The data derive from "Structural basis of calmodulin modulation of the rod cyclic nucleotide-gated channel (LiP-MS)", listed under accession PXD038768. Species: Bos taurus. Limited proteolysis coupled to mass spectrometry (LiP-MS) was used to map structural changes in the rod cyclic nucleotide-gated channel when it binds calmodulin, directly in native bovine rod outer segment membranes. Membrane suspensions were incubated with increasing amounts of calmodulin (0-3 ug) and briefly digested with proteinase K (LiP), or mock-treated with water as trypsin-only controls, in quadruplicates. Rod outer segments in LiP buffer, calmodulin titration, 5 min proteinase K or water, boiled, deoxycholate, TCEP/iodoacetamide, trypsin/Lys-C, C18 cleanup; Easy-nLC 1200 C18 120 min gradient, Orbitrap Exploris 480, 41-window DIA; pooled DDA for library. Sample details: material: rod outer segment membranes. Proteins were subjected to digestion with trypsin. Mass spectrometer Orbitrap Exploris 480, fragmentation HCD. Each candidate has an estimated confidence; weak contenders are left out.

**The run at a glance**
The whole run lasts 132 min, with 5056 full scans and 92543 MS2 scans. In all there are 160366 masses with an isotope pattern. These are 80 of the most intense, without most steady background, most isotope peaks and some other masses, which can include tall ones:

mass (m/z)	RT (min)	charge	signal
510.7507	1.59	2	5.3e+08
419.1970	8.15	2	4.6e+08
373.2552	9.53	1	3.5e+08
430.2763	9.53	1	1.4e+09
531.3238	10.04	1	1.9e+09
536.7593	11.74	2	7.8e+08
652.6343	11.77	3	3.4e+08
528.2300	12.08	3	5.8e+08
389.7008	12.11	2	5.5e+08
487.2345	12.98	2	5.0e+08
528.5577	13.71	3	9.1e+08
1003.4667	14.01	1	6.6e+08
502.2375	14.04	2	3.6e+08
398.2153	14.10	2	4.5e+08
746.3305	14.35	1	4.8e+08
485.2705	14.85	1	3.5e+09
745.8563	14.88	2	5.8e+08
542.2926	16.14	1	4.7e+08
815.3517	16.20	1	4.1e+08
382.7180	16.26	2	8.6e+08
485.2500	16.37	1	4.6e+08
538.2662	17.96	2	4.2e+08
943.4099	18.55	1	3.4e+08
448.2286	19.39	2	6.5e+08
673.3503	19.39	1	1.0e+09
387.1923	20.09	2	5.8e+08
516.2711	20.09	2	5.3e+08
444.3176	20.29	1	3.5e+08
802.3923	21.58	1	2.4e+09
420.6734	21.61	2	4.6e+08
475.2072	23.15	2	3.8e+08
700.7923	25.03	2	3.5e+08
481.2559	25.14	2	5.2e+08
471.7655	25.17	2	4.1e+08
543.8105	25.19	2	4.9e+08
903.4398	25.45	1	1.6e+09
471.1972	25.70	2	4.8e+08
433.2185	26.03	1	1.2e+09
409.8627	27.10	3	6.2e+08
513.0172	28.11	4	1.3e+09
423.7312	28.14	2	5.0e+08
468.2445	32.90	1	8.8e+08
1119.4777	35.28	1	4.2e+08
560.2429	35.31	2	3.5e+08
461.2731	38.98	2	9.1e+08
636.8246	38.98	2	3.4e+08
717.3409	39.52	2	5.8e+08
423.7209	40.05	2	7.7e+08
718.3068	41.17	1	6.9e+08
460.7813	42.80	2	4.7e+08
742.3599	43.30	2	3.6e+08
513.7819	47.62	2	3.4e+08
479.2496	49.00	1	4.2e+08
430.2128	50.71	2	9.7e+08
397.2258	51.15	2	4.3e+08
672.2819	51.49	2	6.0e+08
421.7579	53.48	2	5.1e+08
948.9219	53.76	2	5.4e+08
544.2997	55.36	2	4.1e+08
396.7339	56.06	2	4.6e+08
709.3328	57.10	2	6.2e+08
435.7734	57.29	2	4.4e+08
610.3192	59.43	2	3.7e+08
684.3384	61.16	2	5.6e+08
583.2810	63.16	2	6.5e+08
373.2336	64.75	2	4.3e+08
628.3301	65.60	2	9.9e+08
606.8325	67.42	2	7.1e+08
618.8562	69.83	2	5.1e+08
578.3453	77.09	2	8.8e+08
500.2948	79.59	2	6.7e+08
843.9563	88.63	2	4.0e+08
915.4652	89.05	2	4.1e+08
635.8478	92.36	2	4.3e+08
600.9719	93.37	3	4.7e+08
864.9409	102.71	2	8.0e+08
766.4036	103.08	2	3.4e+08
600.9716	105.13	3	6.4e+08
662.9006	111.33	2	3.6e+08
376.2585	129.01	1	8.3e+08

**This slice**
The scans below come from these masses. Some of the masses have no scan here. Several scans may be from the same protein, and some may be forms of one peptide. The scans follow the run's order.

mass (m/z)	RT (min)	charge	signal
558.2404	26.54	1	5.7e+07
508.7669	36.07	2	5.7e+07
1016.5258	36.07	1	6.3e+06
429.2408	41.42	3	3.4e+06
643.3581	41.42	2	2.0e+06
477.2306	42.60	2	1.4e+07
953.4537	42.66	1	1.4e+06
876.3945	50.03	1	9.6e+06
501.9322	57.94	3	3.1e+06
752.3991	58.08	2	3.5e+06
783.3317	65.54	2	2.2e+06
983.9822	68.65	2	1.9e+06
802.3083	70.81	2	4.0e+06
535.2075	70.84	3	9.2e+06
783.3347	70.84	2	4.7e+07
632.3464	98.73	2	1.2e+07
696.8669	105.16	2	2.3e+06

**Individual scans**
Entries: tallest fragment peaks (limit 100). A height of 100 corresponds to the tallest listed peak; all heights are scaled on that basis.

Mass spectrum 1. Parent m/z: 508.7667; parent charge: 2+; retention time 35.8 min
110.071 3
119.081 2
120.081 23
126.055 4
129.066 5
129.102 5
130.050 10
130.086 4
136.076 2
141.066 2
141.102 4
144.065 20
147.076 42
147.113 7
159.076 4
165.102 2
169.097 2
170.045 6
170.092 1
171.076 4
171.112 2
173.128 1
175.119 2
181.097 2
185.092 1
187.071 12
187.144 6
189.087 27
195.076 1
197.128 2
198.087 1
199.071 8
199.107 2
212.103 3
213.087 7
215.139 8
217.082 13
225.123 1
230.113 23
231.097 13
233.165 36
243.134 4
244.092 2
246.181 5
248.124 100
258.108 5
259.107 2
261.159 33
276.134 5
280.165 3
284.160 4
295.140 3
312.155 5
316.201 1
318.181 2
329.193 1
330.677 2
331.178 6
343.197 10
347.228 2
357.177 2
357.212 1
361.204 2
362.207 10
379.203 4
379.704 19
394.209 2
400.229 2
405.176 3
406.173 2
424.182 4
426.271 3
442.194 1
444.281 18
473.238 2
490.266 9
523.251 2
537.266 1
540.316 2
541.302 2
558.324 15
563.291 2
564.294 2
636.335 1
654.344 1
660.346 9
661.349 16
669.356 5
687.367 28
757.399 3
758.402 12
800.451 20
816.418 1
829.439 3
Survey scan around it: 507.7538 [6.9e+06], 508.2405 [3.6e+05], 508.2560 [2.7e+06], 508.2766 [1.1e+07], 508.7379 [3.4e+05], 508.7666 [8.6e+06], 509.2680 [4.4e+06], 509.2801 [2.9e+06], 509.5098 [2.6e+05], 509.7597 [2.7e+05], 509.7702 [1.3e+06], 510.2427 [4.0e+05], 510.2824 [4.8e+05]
Leading candidate: DTLENPTVK - 99%
Labelled peaks:
129.102 → y1-H2O+
130.086 → y1-NH3+
147.113 → y1+
189.087 → a2+
199.071 → b2-H2O+
217.082 → b2+
246.181 → y2+
312.155 → b3-H2O+
347.228 → y3+
357.177 → internal LEN
426.271 → y4-H2O+
442.194 → internal ENPT
444.281 → y4+
540.316 → y5-H2O+
541.302 → y5-NH3+
558.324 → y5+
669.356 → y6-H2O+
687.367 → y6+
800.451 → y7+

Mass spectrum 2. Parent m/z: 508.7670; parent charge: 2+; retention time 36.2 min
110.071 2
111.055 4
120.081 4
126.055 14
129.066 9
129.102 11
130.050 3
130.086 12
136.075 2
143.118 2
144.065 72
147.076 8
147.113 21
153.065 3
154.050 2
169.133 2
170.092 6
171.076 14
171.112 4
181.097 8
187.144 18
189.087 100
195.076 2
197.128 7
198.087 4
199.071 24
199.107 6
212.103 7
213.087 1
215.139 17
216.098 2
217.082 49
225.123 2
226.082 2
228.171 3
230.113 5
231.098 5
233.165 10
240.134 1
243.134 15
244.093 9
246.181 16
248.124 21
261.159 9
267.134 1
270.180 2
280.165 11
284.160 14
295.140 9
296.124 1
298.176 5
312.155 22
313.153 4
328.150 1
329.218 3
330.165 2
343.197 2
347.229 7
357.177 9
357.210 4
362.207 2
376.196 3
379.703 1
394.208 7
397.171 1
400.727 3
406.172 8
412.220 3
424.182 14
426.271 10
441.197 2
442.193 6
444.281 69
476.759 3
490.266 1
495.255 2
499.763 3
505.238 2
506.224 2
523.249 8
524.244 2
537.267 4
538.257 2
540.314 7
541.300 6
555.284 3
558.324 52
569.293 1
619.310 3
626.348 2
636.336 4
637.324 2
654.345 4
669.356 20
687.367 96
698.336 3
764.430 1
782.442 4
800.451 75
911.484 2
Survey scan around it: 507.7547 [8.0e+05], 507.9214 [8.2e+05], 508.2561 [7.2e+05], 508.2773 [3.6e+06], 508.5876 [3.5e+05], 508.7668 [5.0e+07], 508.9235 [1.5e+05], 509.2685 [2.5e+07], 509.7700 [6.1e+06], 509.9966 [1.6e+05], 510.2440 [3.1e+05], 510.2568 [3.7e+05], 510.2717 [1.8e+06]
The same precursor as scan 1 and at about the same time. The peaks in common include scan 1's b2+, y1+, y2+, y3+, y4+, y5+, y6+ and y7+.
Leading candidate: DTLENPTVK - 99%
Labelled peaks:
129.102 → y1-H2O+
130.086 → y1-NH3+
147.113 → y1+
171.112 → internal PT-CO
181.097 → internal PT-H2O
187.144 → internal TL-CO
189.087 → a2+
197.128 → internal TL-H2O
199.071 → b2-H2O+
199.107 → internal PT
212.103 → internal NP
215.139 → internal TL
216.098 → internal EN-CO
217.082 → b2+
225.123 → internal LE-H2O
226.082 → internal EN-H2O
228.171 → y2-H2O+
243.134 → internal LE
244.093 → internal EN
246.181 → y2+
280.165 → internal PTV-H2O
298.176 → internal PTV
312.155 → b3-H2O+
329.218 → y3-H2O+
330.165 → b3+
347.229 → y3+
357.177 → internal LEN
400.727 → y7++
412.220 → internal NPTV
426.271 → y4-H2O+
441.197 → b4-H2O+
442.193 → internal ENPT
444.281 → y4+
499.763 → p-H2O++
540.314 → y5-H2O+
541.300 → y5-NH3+
558.324 → y5+
669.356 → y6-H2O+
687.367 → y6+
782.442 → y7-H2O+
800.451 → y7+

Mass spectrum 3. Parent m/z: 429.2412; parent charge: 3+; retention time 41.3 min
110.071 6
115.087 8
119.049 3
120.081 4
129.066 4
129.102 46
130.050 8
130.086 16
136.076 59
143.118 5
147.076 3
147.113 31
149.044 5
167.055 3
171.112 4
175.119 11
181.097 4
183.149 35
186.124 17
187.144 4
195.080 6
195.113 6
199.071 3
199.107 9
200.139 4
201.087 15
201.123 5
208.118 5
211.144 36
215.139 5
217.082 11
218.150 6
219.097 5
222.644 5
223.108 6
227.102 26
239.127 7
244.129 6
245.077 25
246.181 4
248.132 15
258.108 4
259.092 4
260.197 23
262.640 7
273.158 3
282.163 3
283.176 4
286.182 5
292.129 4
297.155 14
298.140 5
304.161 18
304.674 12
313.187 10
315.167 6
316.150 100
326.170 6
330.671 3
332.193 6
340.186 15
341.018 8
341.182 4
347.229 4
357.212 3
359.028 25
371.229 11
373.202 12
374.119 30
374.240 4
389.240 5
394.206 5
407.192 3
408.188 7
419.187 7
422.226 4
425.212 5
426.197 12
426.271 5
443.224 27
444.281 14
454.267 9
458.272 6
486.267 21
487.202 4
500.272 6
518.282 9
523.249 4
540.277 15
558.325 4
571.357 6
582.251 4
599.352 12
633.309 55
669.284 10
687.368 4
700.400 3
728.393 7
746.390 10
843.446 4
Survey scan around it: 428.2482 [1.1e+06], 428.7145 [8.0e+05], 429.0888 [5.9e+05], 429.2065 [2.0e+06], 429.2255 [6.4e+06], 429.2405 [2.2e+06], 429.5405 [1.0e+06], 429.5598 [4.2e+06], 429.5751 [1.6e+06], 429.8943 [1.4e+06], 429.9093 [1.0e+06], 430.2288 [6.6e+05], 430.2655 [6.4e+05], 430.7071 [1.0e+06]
Compared with scan 2, this peptide measures about 269.18 Da heavier. Shared peaks include that scan's y1+, y2+, y3+, y4+, y5+ and y6+. Shifted by that mass: scan 2's b2+ to 486.267 (b4+ here), b3+ to 599.352 (b5+ here).
Leading candidate: IRDTLENPTVK - 90%
Labelled peaks:
129.102 → y1-H2O+
130.086 → y1-NH3+
147.113 → y1+
222.644 → y4++
246.181 → y2+
347.229 → y3+
426.271 → y4-H2O+
444.281 → y4+
458.272 → a4+
486.267 → b4+
558.325 → y5+
571.357 → a5+
599.352 → b5+
687.368 → y6+
700.400 → a6+
728.393 → b6+

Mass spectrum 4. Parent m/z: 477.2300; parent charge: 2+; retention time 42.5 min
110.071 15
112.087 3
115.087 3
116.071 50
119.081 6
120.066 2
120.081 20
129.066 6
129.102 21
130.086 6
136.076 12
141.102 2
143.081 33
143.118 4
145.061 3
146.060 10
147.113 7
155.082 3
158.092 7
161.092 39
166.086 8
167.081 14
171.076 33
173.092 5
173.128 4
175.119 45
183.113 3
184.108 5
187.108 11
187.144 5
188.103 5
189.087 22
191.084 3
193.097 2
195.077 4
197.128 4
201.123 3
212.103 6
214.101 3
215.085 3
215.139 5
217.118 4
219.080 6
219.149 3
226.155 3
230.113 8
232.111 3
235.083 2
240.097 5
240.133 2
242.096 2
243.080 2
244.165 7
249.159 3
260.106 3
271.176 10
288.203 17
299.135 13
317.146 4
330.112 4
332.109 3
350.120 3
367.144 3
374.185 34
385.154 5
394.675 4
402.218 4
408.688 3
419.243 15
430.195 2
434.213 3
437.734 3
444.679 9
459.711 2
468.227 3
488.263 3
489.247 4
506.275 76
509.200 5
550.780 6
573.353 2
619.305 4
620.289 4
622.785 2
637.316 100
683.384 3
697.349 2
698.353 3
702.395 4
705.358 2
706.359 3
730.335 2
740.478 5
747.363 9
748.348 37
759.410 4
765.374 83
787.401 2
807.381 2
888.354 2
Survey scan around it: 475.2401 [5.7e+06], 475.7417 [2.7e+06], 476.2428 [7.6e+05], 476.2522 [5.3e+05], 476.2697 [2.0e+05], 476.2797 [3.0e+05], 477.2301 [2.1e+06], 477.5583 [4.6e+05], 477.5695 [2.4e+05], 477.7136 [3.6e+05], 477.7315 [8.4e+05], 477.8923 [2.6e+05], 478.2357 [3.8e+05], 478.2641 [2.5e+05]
Leading candidate: STQMSMIR - 99%
Labelled peaks:
112.087 → immonium R-NH3
158.092 → y1-NH3+
161.092 → a2+
171.076 → b2-H2O+
175.119 → y1+
189.087 → b2+
191.084 → internal MS-CO
212.103 → internal TQ-H2O
219.080 → internal MS
230.113 → internal TQ
232.111 → internal QM-CO
260.106 → internal QM
271.176 → y2-NH3+
288.203 → y2+
299.135 → b3-H2O+
317.146 → b3+
332.109 → internal MSM-H2O
350.120 → internal MSM
374.185 → y6-H2O++
402.218 → y3-NH3+
419.243 → y3+
468.227 → p-H2O++
488.263 → y4-H2O+
489.247 → y4-NH3+
506.275 → y4+
619.305 → y5-H2O+
620.289 → y5-NH3+
637.316 → y5+
747.363 → y6-H2O+
748.348 → y6-NH3+
765.374 → y6+

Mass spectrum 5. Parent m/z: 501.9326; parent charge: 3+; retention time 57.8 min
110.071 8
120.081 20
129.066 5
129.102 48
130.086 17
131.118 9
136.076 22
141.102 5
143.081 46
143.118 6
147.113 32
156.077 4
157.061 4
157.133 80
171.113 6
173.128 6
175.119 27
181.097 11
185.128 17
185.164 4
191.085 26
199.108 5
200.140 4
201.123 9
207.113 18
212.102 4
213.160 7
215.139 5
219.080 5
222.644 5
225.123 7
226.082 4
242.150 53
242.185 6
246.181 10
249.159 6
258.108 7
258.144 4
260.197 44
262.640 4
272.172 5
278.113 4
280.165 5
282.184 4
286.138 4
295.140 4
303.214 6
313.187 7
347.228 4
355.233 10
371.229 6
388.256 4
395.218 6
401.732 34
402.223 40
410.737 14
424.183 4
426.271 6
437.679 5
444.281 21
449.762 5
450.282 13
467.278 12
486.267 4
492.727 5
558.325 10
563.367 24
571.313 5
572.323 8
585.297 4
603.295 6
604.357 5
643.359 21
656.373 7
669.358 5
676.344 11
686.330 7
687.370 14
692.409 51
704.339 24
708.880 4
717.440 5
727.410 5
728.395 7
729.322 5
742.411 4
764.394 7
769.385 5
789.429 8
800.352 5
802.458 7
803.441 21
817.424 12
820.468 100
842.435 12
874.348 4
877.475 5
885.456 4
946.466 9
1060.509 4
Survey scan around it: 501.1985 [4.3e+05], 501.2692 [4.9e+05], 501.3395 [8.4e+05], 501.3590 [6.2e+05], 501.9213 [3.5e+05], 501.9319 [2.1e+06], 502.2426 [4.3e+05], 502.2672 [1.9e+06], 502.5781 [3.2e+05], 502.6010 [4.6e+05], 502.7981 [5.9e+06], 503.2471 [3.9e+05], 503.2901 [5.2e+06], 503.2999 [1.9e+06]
Relative to scan 3, this peptide measures about 218.07 Da heavier. Shared peaks include that scan's y1+, y2+, y3+, y4+, y4++, y5+ and y6+. Shifted by that mass: scan 3's b4+ to 704.339 (b6+ here), b5+ to 817.424 (b7+ here), b6+ to 946.466 (b8+ here).
Leading candidate: SMIRDTLENPTVK - 99%
Labelled peaks:
129.102 → y1-H2O+
130.086 → y1-NH3+
147.113 → y1+
191.085 → a2+
219.080 → b2+
222.644 → y4++
246.181 → y2+
347.228 → y3+
426.271 → y4-H2O+
444.281 → y4+
558.325 → y5+
603.295 → b5+
643.359 → y11++
669.358 → y6-H2O+
676.344 → a6+
686.330 → b6-H2O+
687.370 → y6+
704.339 → b6+
708.880 → y12++
789.429 → a7+
817.424 → b7+
946.466 → b8+
1060.509 → b9+

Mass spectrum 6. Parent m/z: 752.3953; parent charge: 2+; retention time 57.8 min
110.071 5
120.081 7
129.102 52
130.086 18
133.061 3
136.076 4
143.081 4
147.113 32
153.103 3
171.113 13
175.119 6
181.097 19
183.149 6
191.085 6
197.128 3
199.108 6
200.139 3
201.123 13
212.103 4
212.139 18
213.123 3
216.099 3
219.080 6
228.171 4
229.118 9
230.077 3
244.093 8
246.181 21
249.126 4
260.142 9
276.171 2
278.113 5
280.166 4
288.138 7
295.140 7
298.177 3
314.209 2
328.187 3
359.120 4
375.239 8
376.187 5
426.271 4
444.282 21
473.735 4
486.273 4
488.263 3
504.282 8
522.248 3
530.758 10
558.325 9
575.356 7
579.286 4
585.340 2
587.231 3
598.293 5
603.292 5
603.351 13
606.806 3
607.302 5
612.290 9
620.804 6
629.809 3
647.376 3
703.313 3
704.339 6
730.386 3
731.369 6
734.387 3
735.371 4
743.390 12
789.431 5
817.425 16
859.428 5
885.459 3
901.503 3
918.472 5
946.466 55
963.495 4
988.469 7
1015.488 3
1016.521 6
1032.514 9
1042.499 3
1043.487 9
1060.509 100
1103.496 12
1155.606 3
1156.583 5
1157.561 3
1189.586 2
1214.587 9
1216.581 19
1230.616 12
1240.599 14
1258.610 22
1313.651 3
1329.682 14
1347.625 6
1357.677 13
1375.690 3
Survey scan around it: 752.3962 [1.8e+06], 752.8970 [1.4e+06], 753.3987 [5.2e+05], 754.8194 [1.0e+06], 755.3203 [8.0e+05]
Same neutral mass as scan 5, at another charge and at about the same time. The peaks in common include that scan's b6+, b7+, b8+, b9+, y1+, y2+, y4+ and y5+.
Leading candidate: SMIRDTLENPTVK - 99%
Labelled peaks:
129.102 → y1-H2O+
130.086 → y1-NH3+
147.113 → y1+
171.113 → internal PT-CO
181.097 → internal PT-H2O
191.085 → a2+
199.108 → internal PT
201.123 → internal TV
212.103 → internal NP
216.099 → internal EN-CO
219.080 → b2+
228.171 → y2-H2O+
244.093 → internal EN
246.181 → y2+
280.166 → internal PTV-H2O
298.177 → internal PTV
426.271 → y4-H2O+
444.282 → y4+
473.735 → b8++
488.263 → b4+
522.248 → b9-NH3++
530.758 → b9++
558.325 → y5+
579.286 → b10++
603.292 → b5+
620.804 → b11-H2O++
629.809 → b11++
704.339 → b6+
743.390 → p-H2O++
789.431 → a7+
817.425 → b7+
901.503 → y8+
918.472 → a8+
946.466 → b8+
1016.521 → y9+
1032.514 → a9+
1042.499 → b9-H2O+
1043.487 → b9-NH3+
1060.509 → b9+
1155.606 → y10-NH3+
1157.561 → b10+
1230.616 → a11+
1240.599 → b11-H2O+
1258.610 → b11+
1329.682 → a12+
1357.677 → b12+

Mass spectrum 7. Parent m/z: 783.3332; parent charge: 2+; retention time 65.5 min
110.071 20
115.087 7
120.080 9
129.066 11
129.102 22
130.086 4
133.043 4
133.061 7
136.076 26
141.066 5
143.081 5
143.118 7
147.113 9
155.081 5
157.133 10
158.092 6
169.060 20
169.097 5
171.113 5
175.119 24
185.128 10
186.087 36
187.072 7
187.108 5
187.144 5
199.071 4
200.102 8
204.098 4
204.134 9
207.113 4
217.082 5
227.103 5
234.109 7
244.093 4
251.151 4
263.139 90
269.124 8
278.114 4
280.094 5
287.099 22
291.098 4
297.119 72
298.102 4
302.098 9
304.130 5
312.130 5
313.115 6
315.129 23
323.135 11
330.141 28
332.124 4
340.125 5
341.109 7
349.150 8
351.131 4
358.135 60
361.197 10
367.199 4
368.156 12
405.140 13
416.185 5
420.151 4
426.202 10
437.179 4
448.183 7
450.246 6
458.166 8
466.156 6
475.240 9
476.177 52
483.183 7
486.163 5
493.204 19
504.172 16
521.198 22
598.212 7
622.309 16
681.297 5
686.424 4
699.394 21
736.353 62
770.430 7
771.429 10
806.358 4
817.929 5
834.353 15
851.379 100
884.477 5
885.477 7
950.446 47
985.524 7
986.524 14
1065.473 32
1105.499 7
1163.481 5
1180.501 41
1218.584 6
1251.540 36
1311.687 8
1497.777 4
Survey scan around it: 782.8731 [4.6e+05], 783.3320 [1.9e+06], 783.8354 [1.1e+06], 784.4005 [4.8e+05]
Leading candidate: EGQADDVDNFNWR - 99%
Labelled peaks:
120.080 → immonium F
158.092 → y1-NH3+
169.060 → b2-H2O+
175.119 → y1+
186.087 → internal GQ
187.072 → b2+
200.102 → internal QA
297.119 → b3-H2O+
298.102 → b3-NH3+
302.098 → internal ADD
315.129 → b3+
361.197 → y2+
368.156 → b4-H2O+
475.240 → y3+
483.183 → b5-H2O+
598.212 → b6-H2O+
622.309 → y4+
681.297 → y11-H2O++
736.353 → y5+
834.353 → y6-NH3+
851.379 → y6+
950.446 → y7+
1065.473 → y8+
1163.481 → y9-NH3+
1180.501 → y9+
1251.540 → y10+

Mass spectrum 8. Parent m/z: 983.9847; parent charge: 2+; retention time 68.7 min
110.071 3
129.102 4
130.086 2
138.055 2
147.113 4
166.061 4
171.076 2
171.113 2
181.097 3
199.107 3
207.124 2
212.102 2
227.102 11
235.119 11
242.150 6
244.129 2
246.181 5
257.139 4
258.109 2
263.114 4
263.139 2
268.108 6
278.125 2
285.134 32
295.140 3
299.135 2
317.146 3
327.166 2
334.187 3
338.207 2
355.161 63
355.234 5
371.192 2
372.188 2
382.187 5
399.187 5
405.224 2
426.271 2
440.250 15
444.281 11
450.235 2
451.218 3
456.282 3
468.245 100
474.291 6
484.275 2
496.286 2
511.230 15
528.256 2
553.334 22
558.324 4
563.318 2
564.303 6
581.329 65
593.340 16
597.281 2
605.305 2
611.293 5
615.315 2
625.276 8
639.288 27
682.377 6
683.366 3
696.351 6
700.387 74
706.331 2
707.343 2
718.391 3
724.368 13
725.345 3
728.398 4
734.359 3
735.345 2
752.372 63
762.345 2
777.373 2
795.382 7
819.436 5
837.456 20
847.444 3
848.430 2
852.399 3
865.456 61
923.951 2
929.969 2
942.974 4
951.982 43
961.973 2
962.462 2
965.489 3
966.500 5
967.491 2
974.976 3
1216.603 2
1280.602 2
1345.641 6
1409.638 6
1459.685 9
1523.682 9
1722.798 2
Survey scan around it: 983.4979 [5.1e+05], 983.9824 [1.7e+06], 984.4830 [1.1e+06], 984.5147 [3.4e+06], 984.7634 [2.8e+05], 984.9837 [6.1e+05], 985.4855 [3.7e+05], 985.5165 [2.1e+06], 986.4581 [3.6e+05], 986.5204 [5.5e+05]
Compared with scan 6, the neutral mass is about 463.18 Da heavier. Recurring here: that scan's y1+, y2+, y4+ and y5+. Moved by the same mass, divided by the ion's charge: scan 6's b7+ to 1280.602 (b11+ here), b8+ to 1409.638 (b12+ here), b9+ to 1523.682 (b13+ here), b9++ to 762.345 (b13++ here).
Leading candidate: STQM[Oxidation]SMIRDTLENPTVK - 50% or STQMSM[Oxidation]IRDTLENPTVK - 35%
Localization is not certain.
Labelled peaks, taking the likeliest candidate:
129.102 → y1-H2O+
130.086 → y1-NH3+
147.113 → y1+
171.076 → b2-H2O+
246.181 → y2+
299.135 → b3-H2O+
317.146 → b3+
426.271 → y4-H2O+
444.281 → y4+
558.324 → y5+
762.345 → b13++
951.982 → p-CH4SO++
974.976 → p-H2O++
1216.603 → b11-CH4SO+
1280.602 → b11+
1345.641 → b12-CH4SO+
1409.638 → b12+
1459.685 → b13-CH4SO+
1523.682 → b13+

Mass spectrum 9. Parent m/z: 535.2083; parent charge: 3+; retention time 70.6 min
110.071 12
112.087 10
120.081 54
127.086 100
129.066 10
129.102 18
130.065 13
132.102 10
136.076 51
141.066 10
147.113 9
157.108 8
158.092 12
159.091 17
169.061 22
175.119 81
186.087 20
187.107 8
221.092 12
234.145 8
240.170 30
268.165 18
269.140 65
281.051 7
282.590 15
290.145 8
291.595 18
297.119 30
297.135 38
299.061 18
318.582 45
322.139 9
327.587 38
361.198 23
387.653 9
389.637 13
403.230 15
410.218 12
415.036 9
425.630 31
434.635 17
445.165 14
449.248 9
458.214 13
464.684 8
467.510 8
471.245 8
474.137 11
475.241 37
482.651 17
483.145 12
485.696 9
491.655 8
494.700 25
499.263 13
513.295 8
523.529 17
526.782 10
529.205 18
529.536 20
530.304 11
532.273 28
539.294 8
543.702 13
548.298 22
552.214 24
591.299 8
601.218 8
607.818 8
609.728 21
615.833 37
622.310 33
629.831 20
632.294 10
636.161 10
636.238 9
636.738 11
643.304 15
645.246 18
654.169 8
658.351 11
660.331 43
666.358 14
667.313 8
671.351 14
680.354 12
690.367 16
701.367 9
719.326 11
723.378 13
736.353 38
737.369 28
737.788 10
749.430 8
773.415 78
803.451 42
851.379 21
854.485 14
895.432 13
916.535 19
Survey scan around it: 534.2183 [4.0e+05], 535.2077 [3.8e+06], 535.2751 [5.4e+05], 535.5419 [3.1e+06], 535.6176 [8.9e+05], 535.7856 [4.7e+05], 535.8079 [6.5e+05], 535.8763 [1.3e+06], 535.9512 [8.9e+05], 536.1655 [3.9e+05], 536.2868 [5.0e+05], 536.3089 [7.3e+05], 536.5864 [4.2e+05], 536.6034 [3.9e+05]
Against scan 7, the neutral mass is about 37.95 Da heavier. Shared peaks include scan 7's y1+, y2+, y3+, y4+, y5+ and y6+.
Leading candidate: EGQADDVDNFNWR and a calcium ion in place of two protons (+37.947 Da), position not fixed by the fragments - 90%
Labelled peaks:
112.087 → immonium R-NH3
120.081 → immonium F
157.108 → y1-H2O+
158.092 → y1-NH3+
159.091 → immonium W
169.061 → b2-H2O+
175.119 → y1+
297.119 → b3-H2O+
361.198 → y2+
458.214 → y3-NH3+
475.241 → y3+
529.205 → p-H2O+++
529.536 → p-NH3+++
543.702 → y8-NH3++
552.214 → y8++
601.218 → y9-NH3++
609.728 → y9++
622.310 → y4+
636.161 → b6-H2O+
636.238 → y10-H2O++
636.738 → y10-NH3++
645.246 → y10++
654.169 → b6+
719.326 → y5-NH3+
736.353 → y5+
737.788 → y12++
851.379 → y6+

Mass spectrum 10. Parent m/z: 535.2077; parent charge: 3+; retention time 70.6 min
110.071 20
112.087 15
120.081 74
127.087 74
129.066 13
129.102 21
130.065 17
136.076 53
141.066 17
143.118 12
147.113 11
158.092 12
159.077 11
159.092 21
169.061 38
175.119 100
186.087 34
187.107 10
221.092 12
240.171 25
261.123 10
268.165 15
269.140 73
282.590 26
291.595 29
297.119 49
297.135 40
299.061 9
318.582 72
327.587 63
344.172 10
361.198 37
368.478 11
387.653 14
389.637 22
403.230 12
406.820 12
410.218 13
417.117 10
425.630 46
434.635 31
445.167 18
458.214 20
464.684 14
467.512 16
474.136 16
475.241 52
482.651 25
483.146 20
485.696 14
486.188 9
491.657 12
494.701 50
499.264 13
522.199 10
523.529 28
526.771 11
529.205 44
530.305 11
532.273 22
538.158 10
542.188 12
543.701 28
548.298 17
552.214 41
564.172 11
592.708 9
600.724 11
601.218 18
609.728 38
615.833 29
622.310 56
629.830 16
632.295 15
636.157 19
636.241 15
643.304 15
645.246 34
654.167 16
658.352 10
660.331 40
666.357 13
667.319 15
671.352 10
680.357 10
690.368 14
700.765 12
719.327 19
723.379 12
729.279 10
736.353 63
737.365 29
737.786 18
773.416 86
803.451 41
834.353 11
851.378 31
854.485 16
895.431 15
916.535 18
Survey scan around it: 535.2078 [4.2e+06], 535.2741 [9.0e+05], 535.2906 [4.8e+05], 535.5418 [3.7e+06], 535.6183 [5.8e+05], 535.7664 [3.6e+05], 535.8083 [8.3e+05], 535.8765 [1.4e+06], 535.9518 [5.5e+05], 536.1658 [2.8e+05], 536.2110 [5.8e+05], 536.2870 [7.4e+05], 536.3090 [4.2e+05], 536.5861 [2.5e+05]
Same precursor as scan 9 and at about the same time. A modification may sit on another residue here, which would move the fragments between the two sites. Recurring here: that scan's y2+, y3+, y4+, y5+, y6+, y9++, y10++ and y12++.
Leading candidate: EGQADDVDNFNWR plus a calcium ion in place of two protons (+37.947 Da), site not determined - 90%
Labelled peaks:
112.087 → immonium R-NH3
120.081 → immonium F
158.092 → y1-NH3+
159.077 → a2+
159.092 → immonium W
169.061 → b2-H2O+
175.119 → y1+
297.119 → b3-H2O+
344.172 → y2-NH3+
361.198 → y2+
458.214 → y3-NH3+
475.241 → y3+
529.205 → p-H2O+++
600.724 → y9-H2O++
601.218 → y9-NH3++
609.728 → y9++
622.310 → y4+
636.157 → b6-H2O+
636.241 → y10-H2O++
645.246 → y10++
654.167 → b6+
700.765 → y11-NH3++
719.327 → y5-NH3+
729.279 → y12-NH3++
736.353 → y5+
737.786 → y12++
834.353 → y6-NH3+
851.378 → y6+

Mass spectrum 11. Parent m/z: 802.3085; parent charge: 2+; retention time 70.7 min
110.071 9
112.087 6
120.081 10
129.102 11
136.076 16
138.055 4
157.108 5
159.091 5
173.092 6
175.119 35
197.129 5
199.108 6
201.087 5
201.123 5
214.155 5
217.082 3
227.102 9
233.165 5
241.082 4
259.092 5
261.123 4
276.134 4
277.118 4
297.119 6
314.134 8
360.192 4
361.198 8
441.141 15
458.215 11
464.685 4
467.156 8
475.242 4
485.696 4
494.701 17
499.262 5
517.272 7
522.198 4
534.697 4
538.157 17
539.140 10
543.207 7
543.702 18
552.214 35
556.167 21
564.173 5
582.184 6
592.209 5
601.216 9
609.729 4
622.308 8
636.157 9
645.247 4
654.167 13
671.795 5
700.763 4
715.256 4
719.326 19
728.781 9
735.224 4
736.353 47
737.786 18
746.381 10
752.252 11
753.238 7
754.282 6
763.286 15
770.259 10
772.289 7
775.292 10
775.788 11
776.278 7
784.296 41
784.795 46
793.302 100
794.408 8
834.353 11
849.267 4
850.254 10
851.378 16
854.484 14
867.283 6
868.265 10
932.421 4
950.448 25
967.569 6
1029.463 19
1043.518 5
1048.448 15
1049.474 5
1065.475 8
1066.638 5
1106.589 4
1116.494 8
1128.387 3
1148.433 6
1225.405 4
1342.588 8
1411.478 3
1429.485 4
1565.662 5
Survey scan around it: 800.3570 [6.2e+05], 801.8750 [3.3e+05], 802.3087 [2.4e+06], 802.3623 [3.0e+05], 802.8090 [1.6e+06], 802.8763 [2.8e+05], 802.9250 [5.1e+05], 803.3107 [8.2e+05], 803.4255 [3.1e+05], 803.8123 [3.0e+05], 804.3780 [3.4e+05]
Same neutral mass as scan 9, at another charge and at about the same time. A modification may sit on another residue here, which would move the fragments between the two sites. Recurring here: scan 9's y2+, y3+, y4+, y5+, y6+, y9++, y10++ and y12++.
Leading candidate: EGQADDVDNFNWR, carrying a calcium ion in place of two protons (+37.947 Da) at an undetermined site - 90%
Labelled peaks:
112.087 → immonium R-NH3
120.081 → immonium F
157.108 → y1-H2O+
159.091 → immonium W
175.119 → y1+
297.119 → b3-H2O+
361.198 → y2+
458.215 → y3-NH3+
475.242 → y3+
539.140 → b5+
601.216 → y9-NH3++
609.729 → y9++
622.308 → y4+
636.157 → b6-H2O+
645.247 → y10++
654.167 → b6+
700.763 → y11-NH3++
719.326 → y5-NH3+
728.781 → y12-H2O++
735.224 → b7-H2O+
736.353 → y5+
737.786 → y12++
753.238 → b7+
793.302 → p-H2O++
834.353 → y6-NH3+
850.254 → b8-H2O+
851.378 → y6+
868.265 → b8+
950.448 → y7+
1048.448 → y8-NH3+
1065.475 → y8+
1225.405 → b11-H2O+
1411.478 → b12-H2O+
1429.485 → b12+

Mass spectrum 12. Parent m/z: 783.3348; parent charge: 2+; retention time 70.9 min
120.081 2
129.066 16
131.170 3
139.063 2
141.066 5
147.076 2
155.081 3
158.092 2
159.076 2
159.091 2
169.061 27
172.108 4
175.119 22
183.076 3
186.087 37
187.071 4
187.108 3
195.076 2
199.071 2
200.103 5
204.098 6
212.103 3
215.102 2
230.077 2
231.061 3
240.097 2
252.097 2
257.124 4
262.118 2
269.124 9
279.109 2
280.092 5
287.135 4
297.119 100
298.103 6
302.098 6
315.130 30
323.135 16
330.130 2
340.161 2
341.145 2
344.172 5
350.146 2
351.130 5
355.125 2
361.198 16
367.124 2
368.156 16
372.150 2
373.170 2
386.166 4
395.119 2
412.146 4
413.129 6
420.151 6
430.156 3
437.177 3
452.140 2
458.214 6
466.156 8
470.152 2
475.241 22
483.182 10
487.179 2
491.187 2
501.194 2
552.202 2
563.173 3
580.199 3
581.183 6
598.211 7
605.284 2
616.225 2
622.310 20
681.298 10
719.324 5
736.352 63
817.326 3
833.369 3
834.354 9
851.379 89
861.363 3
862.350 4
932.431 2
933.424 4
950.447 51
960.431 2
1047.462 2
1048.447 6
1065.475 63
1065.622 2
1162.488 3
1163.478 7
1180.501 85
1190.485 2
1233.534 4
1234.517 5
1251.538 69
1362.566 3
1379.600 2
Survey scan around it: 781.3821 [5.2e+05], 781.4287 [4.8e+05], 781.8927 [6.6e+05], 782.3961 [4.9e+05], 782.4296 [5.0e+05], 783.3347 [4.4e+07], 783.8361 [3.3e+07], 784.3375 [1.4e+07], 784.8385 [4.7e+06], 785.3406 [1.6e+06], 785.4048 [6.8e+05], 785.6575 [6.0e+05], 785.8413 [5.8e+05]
The same precursor as scan 7, but 5 min later. Shared peaks include scan 7's y3+, y4+, y5+, y6+, y7+, y8+, y9+ and y10+.
Leading candidate: EGQADDVDNFNWR - 99%
Labelled peaks:
120.081 → immonium F
158.092 → y1-NH3+
159.076 → a2+
159.091 → immonium W
169.061 → b2-H2O+
172.108 → internal QA-CO
175.119 → y1+
186.087 → internal GQ
187.071 → b2+
187.108 → internal DV-CO
200.103 → internal QA
215.102 → internal DV
230.077 → internal DN
231.061 → internal DD
257.124 → internal GQA
262.118 → internal NF
287.135 → a3+
297.119 → b3-H2O+
298.103 → b3-NH3+
302.098 → internal ADD
315.130 → b3+
330.130 → internal DDV
344.172 → y2-NH3+
361.198 → y2+
368.156 → b4-H2O+
372.150 → internal GQAD
386.166 → b4+
430.156 → internal QADD
458.214 → y3-NH3+
475.241 → y3+
483.182 → b5-H2O+
491.187 → internal DNFN
501.194 → b5+
598.211 → b6-H2O+
605.284 → y4-NH3+
616.225 → b6+
622.310 → y4+
681.298 → y11-H2O++
719.324 → y5-NH3+
736.352 → y5+
833.369 → y6-H2O+
834.354 → y6-NH3+
851.379 → y6+
932.431 → y7-H2O+
933.424 → y7-NH3+
950.447 → y7+
1047.462 → y8-H2O+
1048.447 → y8-NH3+
1065.475 → y8+
1162.488 → y9-H2O+
1163.478 → y9-NH3+
1180.501 → y9+
1233.534 → y10-H2O+
1234.517 → y10-NH3+
1251.538 → y10+
1362.566 → y11-NH3+
1379.600 → y11+

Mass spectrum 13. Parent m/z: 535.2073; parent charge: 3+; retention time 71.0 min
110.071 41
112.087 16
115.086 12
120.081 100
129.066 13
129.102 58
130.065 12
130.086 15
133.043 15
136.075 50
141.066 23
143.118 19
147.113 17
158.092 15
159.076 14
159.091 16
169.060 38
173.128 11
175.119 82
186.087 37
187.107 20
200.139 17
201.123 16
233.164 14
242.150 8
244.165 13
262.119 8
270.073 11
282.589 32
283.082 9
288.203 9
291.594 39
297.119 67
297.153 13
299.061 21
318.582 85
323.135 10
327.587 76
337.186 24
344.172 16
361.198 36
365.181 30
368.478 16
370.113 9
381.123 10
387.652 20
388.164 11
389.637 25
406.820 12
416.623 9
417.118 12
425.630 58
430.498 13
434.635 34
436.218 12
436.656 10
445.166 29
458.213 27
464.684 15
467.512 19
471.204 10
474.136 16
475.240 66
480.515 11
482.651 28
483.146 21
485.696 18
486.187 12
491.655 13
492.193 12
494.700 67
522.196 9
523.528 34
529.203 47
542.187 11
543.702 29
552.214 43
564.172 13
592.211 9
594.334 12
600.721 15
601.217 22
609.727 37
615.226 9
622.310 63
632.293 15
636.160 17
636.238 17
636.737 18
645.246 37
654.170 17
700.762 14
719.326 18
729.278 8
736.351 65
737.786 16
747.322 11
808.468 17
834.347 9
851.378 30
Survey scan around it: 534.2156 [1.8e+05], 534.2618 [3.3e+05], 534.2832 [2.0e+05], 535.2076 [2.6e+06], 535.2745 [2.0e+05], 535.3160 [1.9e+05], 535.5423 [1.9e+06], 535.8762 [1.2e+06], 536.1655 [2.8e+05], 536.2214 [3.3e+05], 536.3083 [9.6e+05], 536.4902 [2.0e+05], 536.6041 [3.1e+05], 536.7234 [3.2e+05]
The same precursor as scan 10 and at about the same time. A modification may sit on another residue here, which would move the fragments between the two sites. Shared peaks include that scan's y2+, y3+, y4+, y5+, y6+, y9++, y10++ and y12++.
Leading candidate: EGQADDVDNFNWR and a calcium ion in place of two protons (+37.947 Da), position not fixed by the fragments - 90%
Labelled peaks:
112.087 → immonium R-NH3
120.081 → immonium F
158.092 → y1-NH3+
159.076 → a2+
159.091 → immonium W
169.060 → b2-H2O+
175.119 → y1+
186.087 → internal GQ
262.119 → internal NF
297.119 → b3-H2O+
344.172 → y2-NH3+
361.198 → y2+
430.498 → y10+++
458.213 → y3-NH3+
475.240 → y3+
492.193 → y12+++
529.203 → p-H2O+++
543.702 → y8-NH3++
552.214 → y8++
600.721 → y9-H2O++
601.217 → y9-NH3++
609.727 → y9++
622.310 → y4+
636.160 → b6-H2O+
636.238 → y10-H2O++
636.737 → y10-NH3++
645.246 → y10++
654.170 → b6+
700.762 → y11-NH3++
719.326 → y5-NH3+
729.278 → y12-NH3++
736.351 → y5+
737.786 → y12++
834.347 → y6-NH3+
851.378 → y6+

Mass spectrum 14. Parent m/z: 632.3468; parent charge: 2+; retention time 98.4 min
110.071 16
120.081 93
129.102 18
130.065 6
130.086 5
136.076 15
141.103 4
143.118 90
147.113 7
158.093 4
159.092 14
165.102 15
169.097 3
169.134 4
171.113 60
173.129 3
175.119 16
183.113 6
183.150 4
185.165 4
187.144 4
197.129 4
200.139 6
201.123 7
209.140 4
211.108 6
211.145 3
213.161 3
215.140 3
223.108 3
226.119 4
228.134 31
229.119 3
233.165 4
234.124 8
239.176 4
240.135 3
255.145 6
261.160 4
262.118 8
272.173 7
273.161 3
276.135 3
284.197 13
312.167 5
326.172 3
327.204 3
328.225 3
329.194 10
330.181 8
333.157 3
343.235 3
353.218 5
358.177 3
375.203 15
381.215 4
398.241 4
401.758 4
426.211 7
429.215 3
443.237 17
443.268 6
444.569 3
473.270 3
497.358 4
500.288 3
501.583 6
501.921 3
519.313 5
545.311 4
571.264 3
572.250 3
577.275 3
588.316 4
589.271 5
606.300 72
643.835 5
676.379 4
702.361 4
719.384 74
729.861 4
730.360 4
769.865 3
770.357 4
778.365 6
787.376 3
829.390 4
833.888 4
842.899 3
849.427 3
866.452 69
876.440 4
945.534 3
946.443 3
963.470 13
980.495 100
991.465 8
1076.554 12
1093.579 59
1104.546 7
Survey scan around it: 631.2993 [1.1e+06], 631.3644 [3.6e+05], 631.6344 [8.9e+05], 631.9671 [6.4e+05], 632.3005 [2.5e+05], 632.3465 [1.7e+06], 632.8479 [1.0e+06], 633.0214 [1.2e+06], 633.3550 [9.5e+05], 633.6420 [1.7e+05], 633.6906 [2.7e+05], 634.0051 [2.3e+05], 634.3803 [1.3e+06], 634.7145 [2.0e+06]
Leading candidate: AVLNFLYNGPR - 99%
Labelled peaks:
120.081 → immonium F
136.076 → immonium Y
143.118 → a2+
158.093 → y1-NH3+
171.113 → b2+
175.119 → y1+
185.165 → internal VL-CO
200.139 → internal LN-CO
213.161 → internal VL
228.134 → internal LN
233.165 → internal FL-CO
234.124 → internal NF-CO
255.145 → y2-NH3+
261.160 → internal FL
262.118 → internal NF
272.173 → y2+
284.197 → b3+
312.167 → y3-NH3+
327.204 → internal VLN
329.194 → y3+
375.203 → internal LNF
381.215 → b4-NH3+
398.241 → b4+
426.211 → y4-NH3+
443.237 → y4+
545.311 → b5+
588.316 → y10-NH3++
589.271 → y5-NH3+
606.300 → y5+
702.361 → y6-NH3+
719.384 → y6+
849.427 → y7-NH3+
866.452 → y7+
963.470 → y8-NH3+
980.495 → y8+
1076.554 → y9-NH3+
1093.579 → y9+

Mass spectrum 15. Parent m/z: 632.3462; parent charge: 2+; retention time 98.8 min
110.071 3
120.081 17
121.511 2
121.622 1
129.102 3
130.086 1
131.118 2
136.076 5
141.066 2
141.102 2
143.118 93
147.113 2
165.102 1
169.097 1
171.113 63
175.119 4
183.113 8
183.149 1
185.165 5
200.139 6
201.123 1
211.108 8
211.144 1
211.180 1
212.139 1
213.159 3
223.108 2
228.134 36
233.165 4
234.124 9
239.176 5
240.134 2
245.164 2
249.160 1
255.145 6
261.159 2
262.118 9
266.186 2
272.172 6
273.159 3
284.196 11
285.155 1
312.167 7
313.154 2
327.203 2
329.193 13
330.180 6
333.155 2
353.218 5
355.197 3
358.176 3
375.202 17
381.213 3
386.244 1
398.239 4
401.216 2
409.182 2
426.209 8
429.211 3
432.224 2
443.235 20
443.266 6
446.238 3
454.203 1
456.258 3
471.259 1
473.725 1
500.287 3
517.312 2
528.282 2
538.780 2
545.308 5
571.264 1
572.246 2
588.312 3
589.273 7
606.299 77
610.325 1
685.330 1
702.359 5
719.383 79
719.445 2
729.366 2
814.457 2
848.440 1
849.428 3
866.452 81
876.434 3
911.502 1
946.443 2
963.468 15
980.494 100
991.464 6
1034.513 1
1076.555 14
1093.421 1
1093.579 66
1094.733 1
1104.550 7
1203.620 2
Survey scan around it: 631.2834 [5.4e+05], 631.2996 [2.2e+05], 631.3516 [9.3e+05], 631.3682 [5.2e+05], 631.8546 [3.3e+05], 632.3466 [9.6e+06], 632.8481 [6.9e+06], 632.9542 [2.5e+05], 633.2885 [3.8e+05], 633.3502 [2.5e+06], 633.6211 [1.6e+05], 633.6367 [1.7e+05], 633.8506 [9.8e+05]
The same precursor as scan 14 and at about the same time. Recurring here: scan 14's y2+, y3+, y4+, y5+, y6+, y7+, y8+ and y9+.
Leading candidate: AVLNFLYNGPR - 99%
Labelled peaks:
120.081 → immonium F
136.076 → immonium Y
143.118 → a2+
171.113 → b2+
175.119 → y1+
185.165 → internal VL-CO
200.139 → internal LN-CO
213.159 → internal VL
228.134 → internal LN
233.165 → internal FL-CO
234.124 → internal NF-CO
255.145 → y2-NH3+
261.159 → internal FL
262.118 → internal NF
266.186 → b3-H2O+
272.172 → y2+
284.196 → b3+
312.167 → y3-NH3+
327.203 → internal VLN
329.193 → y3+
375.202 → internal LNF
381.213 → b4-NH3+
398.239 → b4+
426.209 → y4-NH3+
443.235 → y4+
517.312 → a5+
528.282 → b5-NH3+
538.780 → y9-NH3++
545.308 → b5+
588.312 → y10-NH3++
589.273 → y5-NH3+
606.299 → y5+
702.359 → y6-NH3+
719.383 → y6+
849.428 → y7-NH3+
866.452 → y7+
963.468 → y8-NH3+
980.494 → y8+
1076.555 → y9-NH3+
1093.579 → y9+

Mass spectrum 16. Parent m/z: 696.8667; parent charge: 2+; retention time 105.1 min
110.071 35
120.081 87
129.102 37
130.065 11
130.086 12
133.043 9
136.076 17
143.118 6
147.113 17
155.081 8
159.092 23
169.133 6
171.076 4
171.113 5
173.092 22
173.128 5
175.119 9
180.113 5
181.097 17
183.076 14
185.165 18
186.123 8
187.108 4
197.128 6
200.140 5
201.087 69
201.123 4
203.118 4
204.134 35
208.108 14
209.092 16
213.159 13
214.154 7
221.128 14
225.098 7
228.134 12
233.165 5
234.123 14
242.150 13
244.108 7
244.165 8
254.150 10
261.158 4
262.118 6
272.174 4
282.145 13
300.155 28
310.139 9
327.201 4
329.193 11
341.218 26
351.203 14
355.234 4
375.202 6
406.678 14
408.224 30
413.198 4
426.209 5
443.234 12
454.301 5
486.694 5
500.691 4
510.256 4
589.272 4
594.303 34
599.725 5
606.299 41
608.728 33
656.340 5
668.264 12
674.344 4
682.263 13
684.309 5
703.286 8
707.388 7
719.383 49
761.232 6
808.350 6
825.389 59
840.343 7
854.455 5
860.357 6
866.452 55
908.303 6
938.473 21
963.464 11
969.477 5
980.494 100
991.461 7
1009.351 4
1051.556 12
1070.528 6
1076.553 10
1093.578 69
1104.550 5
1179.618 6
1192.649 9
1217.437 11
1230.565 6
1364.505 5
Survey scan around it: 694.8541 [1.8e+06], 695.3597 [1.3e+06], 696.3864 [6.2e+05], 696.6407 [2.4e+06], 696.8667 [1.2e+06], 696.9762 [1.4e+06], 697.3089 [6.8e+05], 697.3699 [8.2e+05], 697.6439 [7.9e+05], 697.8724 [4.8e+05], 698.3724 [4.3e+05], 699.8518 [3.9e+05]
Against scan 14, the neutral mass is about 129.04 Da heavier. Recurring here: that scan's y2+, y3+, y4+, y5+, y6+, y7+, y8+ and y9+. Moved by the same mass: scan 14's b2+ to 300.155 (b3+ here), b5+ to 674.344 (b6+ here).
Leading candidate: EAVLNFLYNGPR - 99%
Labelled peaks:
120.081 → immonium F
136.076 → immonium Y
143.118 → internal AV-CO
155.081 → internal GP
171.113 → internal AV
173.092 → a2+
175.119 → y1+
183.076 → b2-H2O+
185.165 → internal VL-CO
200.140 → internal LN-CO
201.087 → b2+
213.159 → internal VL
228.134 → internal LN
233.165 → internal FL-CO
234.123 → internal NF-CO
261.158 → internal FL
262.118 → internal NF
272.174 → y2+
282.145 → b3-H2O+
300.155 → b3+
327.201 → internal VLN
329.193 → y3+
375.202 → internal LNF
426.209 → y4-NH3+
443.234 → y4+
510.256 → b5-NH3+
589.272 → y5-NH3+
606.299 → y5+
656.340 → b6-H2O+
674.344 → b6+
719.383 → y6+
866.452 → y7+
963.464 → y8-NH3+
980.494 → y8+
1076.553 → y9-NH3+
1093.578 → y9+
1192.649 → y10+

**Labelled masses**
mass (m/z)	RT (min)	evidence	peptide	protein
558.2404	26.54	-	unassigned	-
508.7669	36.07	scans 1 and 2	DTLENPTVK	ABCA4
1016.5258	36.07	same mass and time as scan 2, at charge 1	DTLENPTVK	ABCA4
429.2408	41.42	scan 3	IRDTLENPTVK	ABCA4
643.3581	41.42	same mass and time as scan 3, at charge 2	IRDTLENPTVK	ABCA4
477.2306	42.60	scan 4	STQMSMIR	ABCA4
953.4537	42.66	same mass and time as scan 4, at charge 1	STQMSMIR	ABCA4
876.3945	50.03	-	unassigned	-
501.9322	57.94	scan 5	SMIRDTLENPTVK	ABCA4
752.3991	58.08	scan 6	SMIRDTLENPTVK	ABCA4
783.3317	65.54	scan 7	EGQADDVDNFNWR	ABCA4
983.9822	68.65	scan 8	STQM[Oxidation]SMIRDTLENPTVK (site uncertain)	ABCA4
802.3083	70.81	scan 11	EGQADDVDNFNWR and a calcium ion in place of two protons (+37.947 Da), position not fixed by the fragments	ABCA4
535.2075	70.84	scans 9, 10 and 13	EGQADDVDNFNWR plus a calcium ion in place of two protons (+37.947 Da), site not determined	ABCA4
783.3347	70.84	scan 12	EGQADDVDNFNWR	ABCA4
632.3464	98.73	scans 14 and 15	AVLNFLYNGPR	ABCA4
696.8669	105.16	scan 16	EAVLNFLYNGPR	ABCA4

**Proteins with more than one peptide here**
- Scans 1, 2, 3, 4, 5, 6, 7, 8, 9, 10, 11, 12, 13, 14, 15 and 16: 8 peptides of Retinal-specific phospholipid-transporting ATPase ABCA4 (ABCA4, F1MWM0). These scans cover residues 445-461 and 476-500 of its 2281 residues.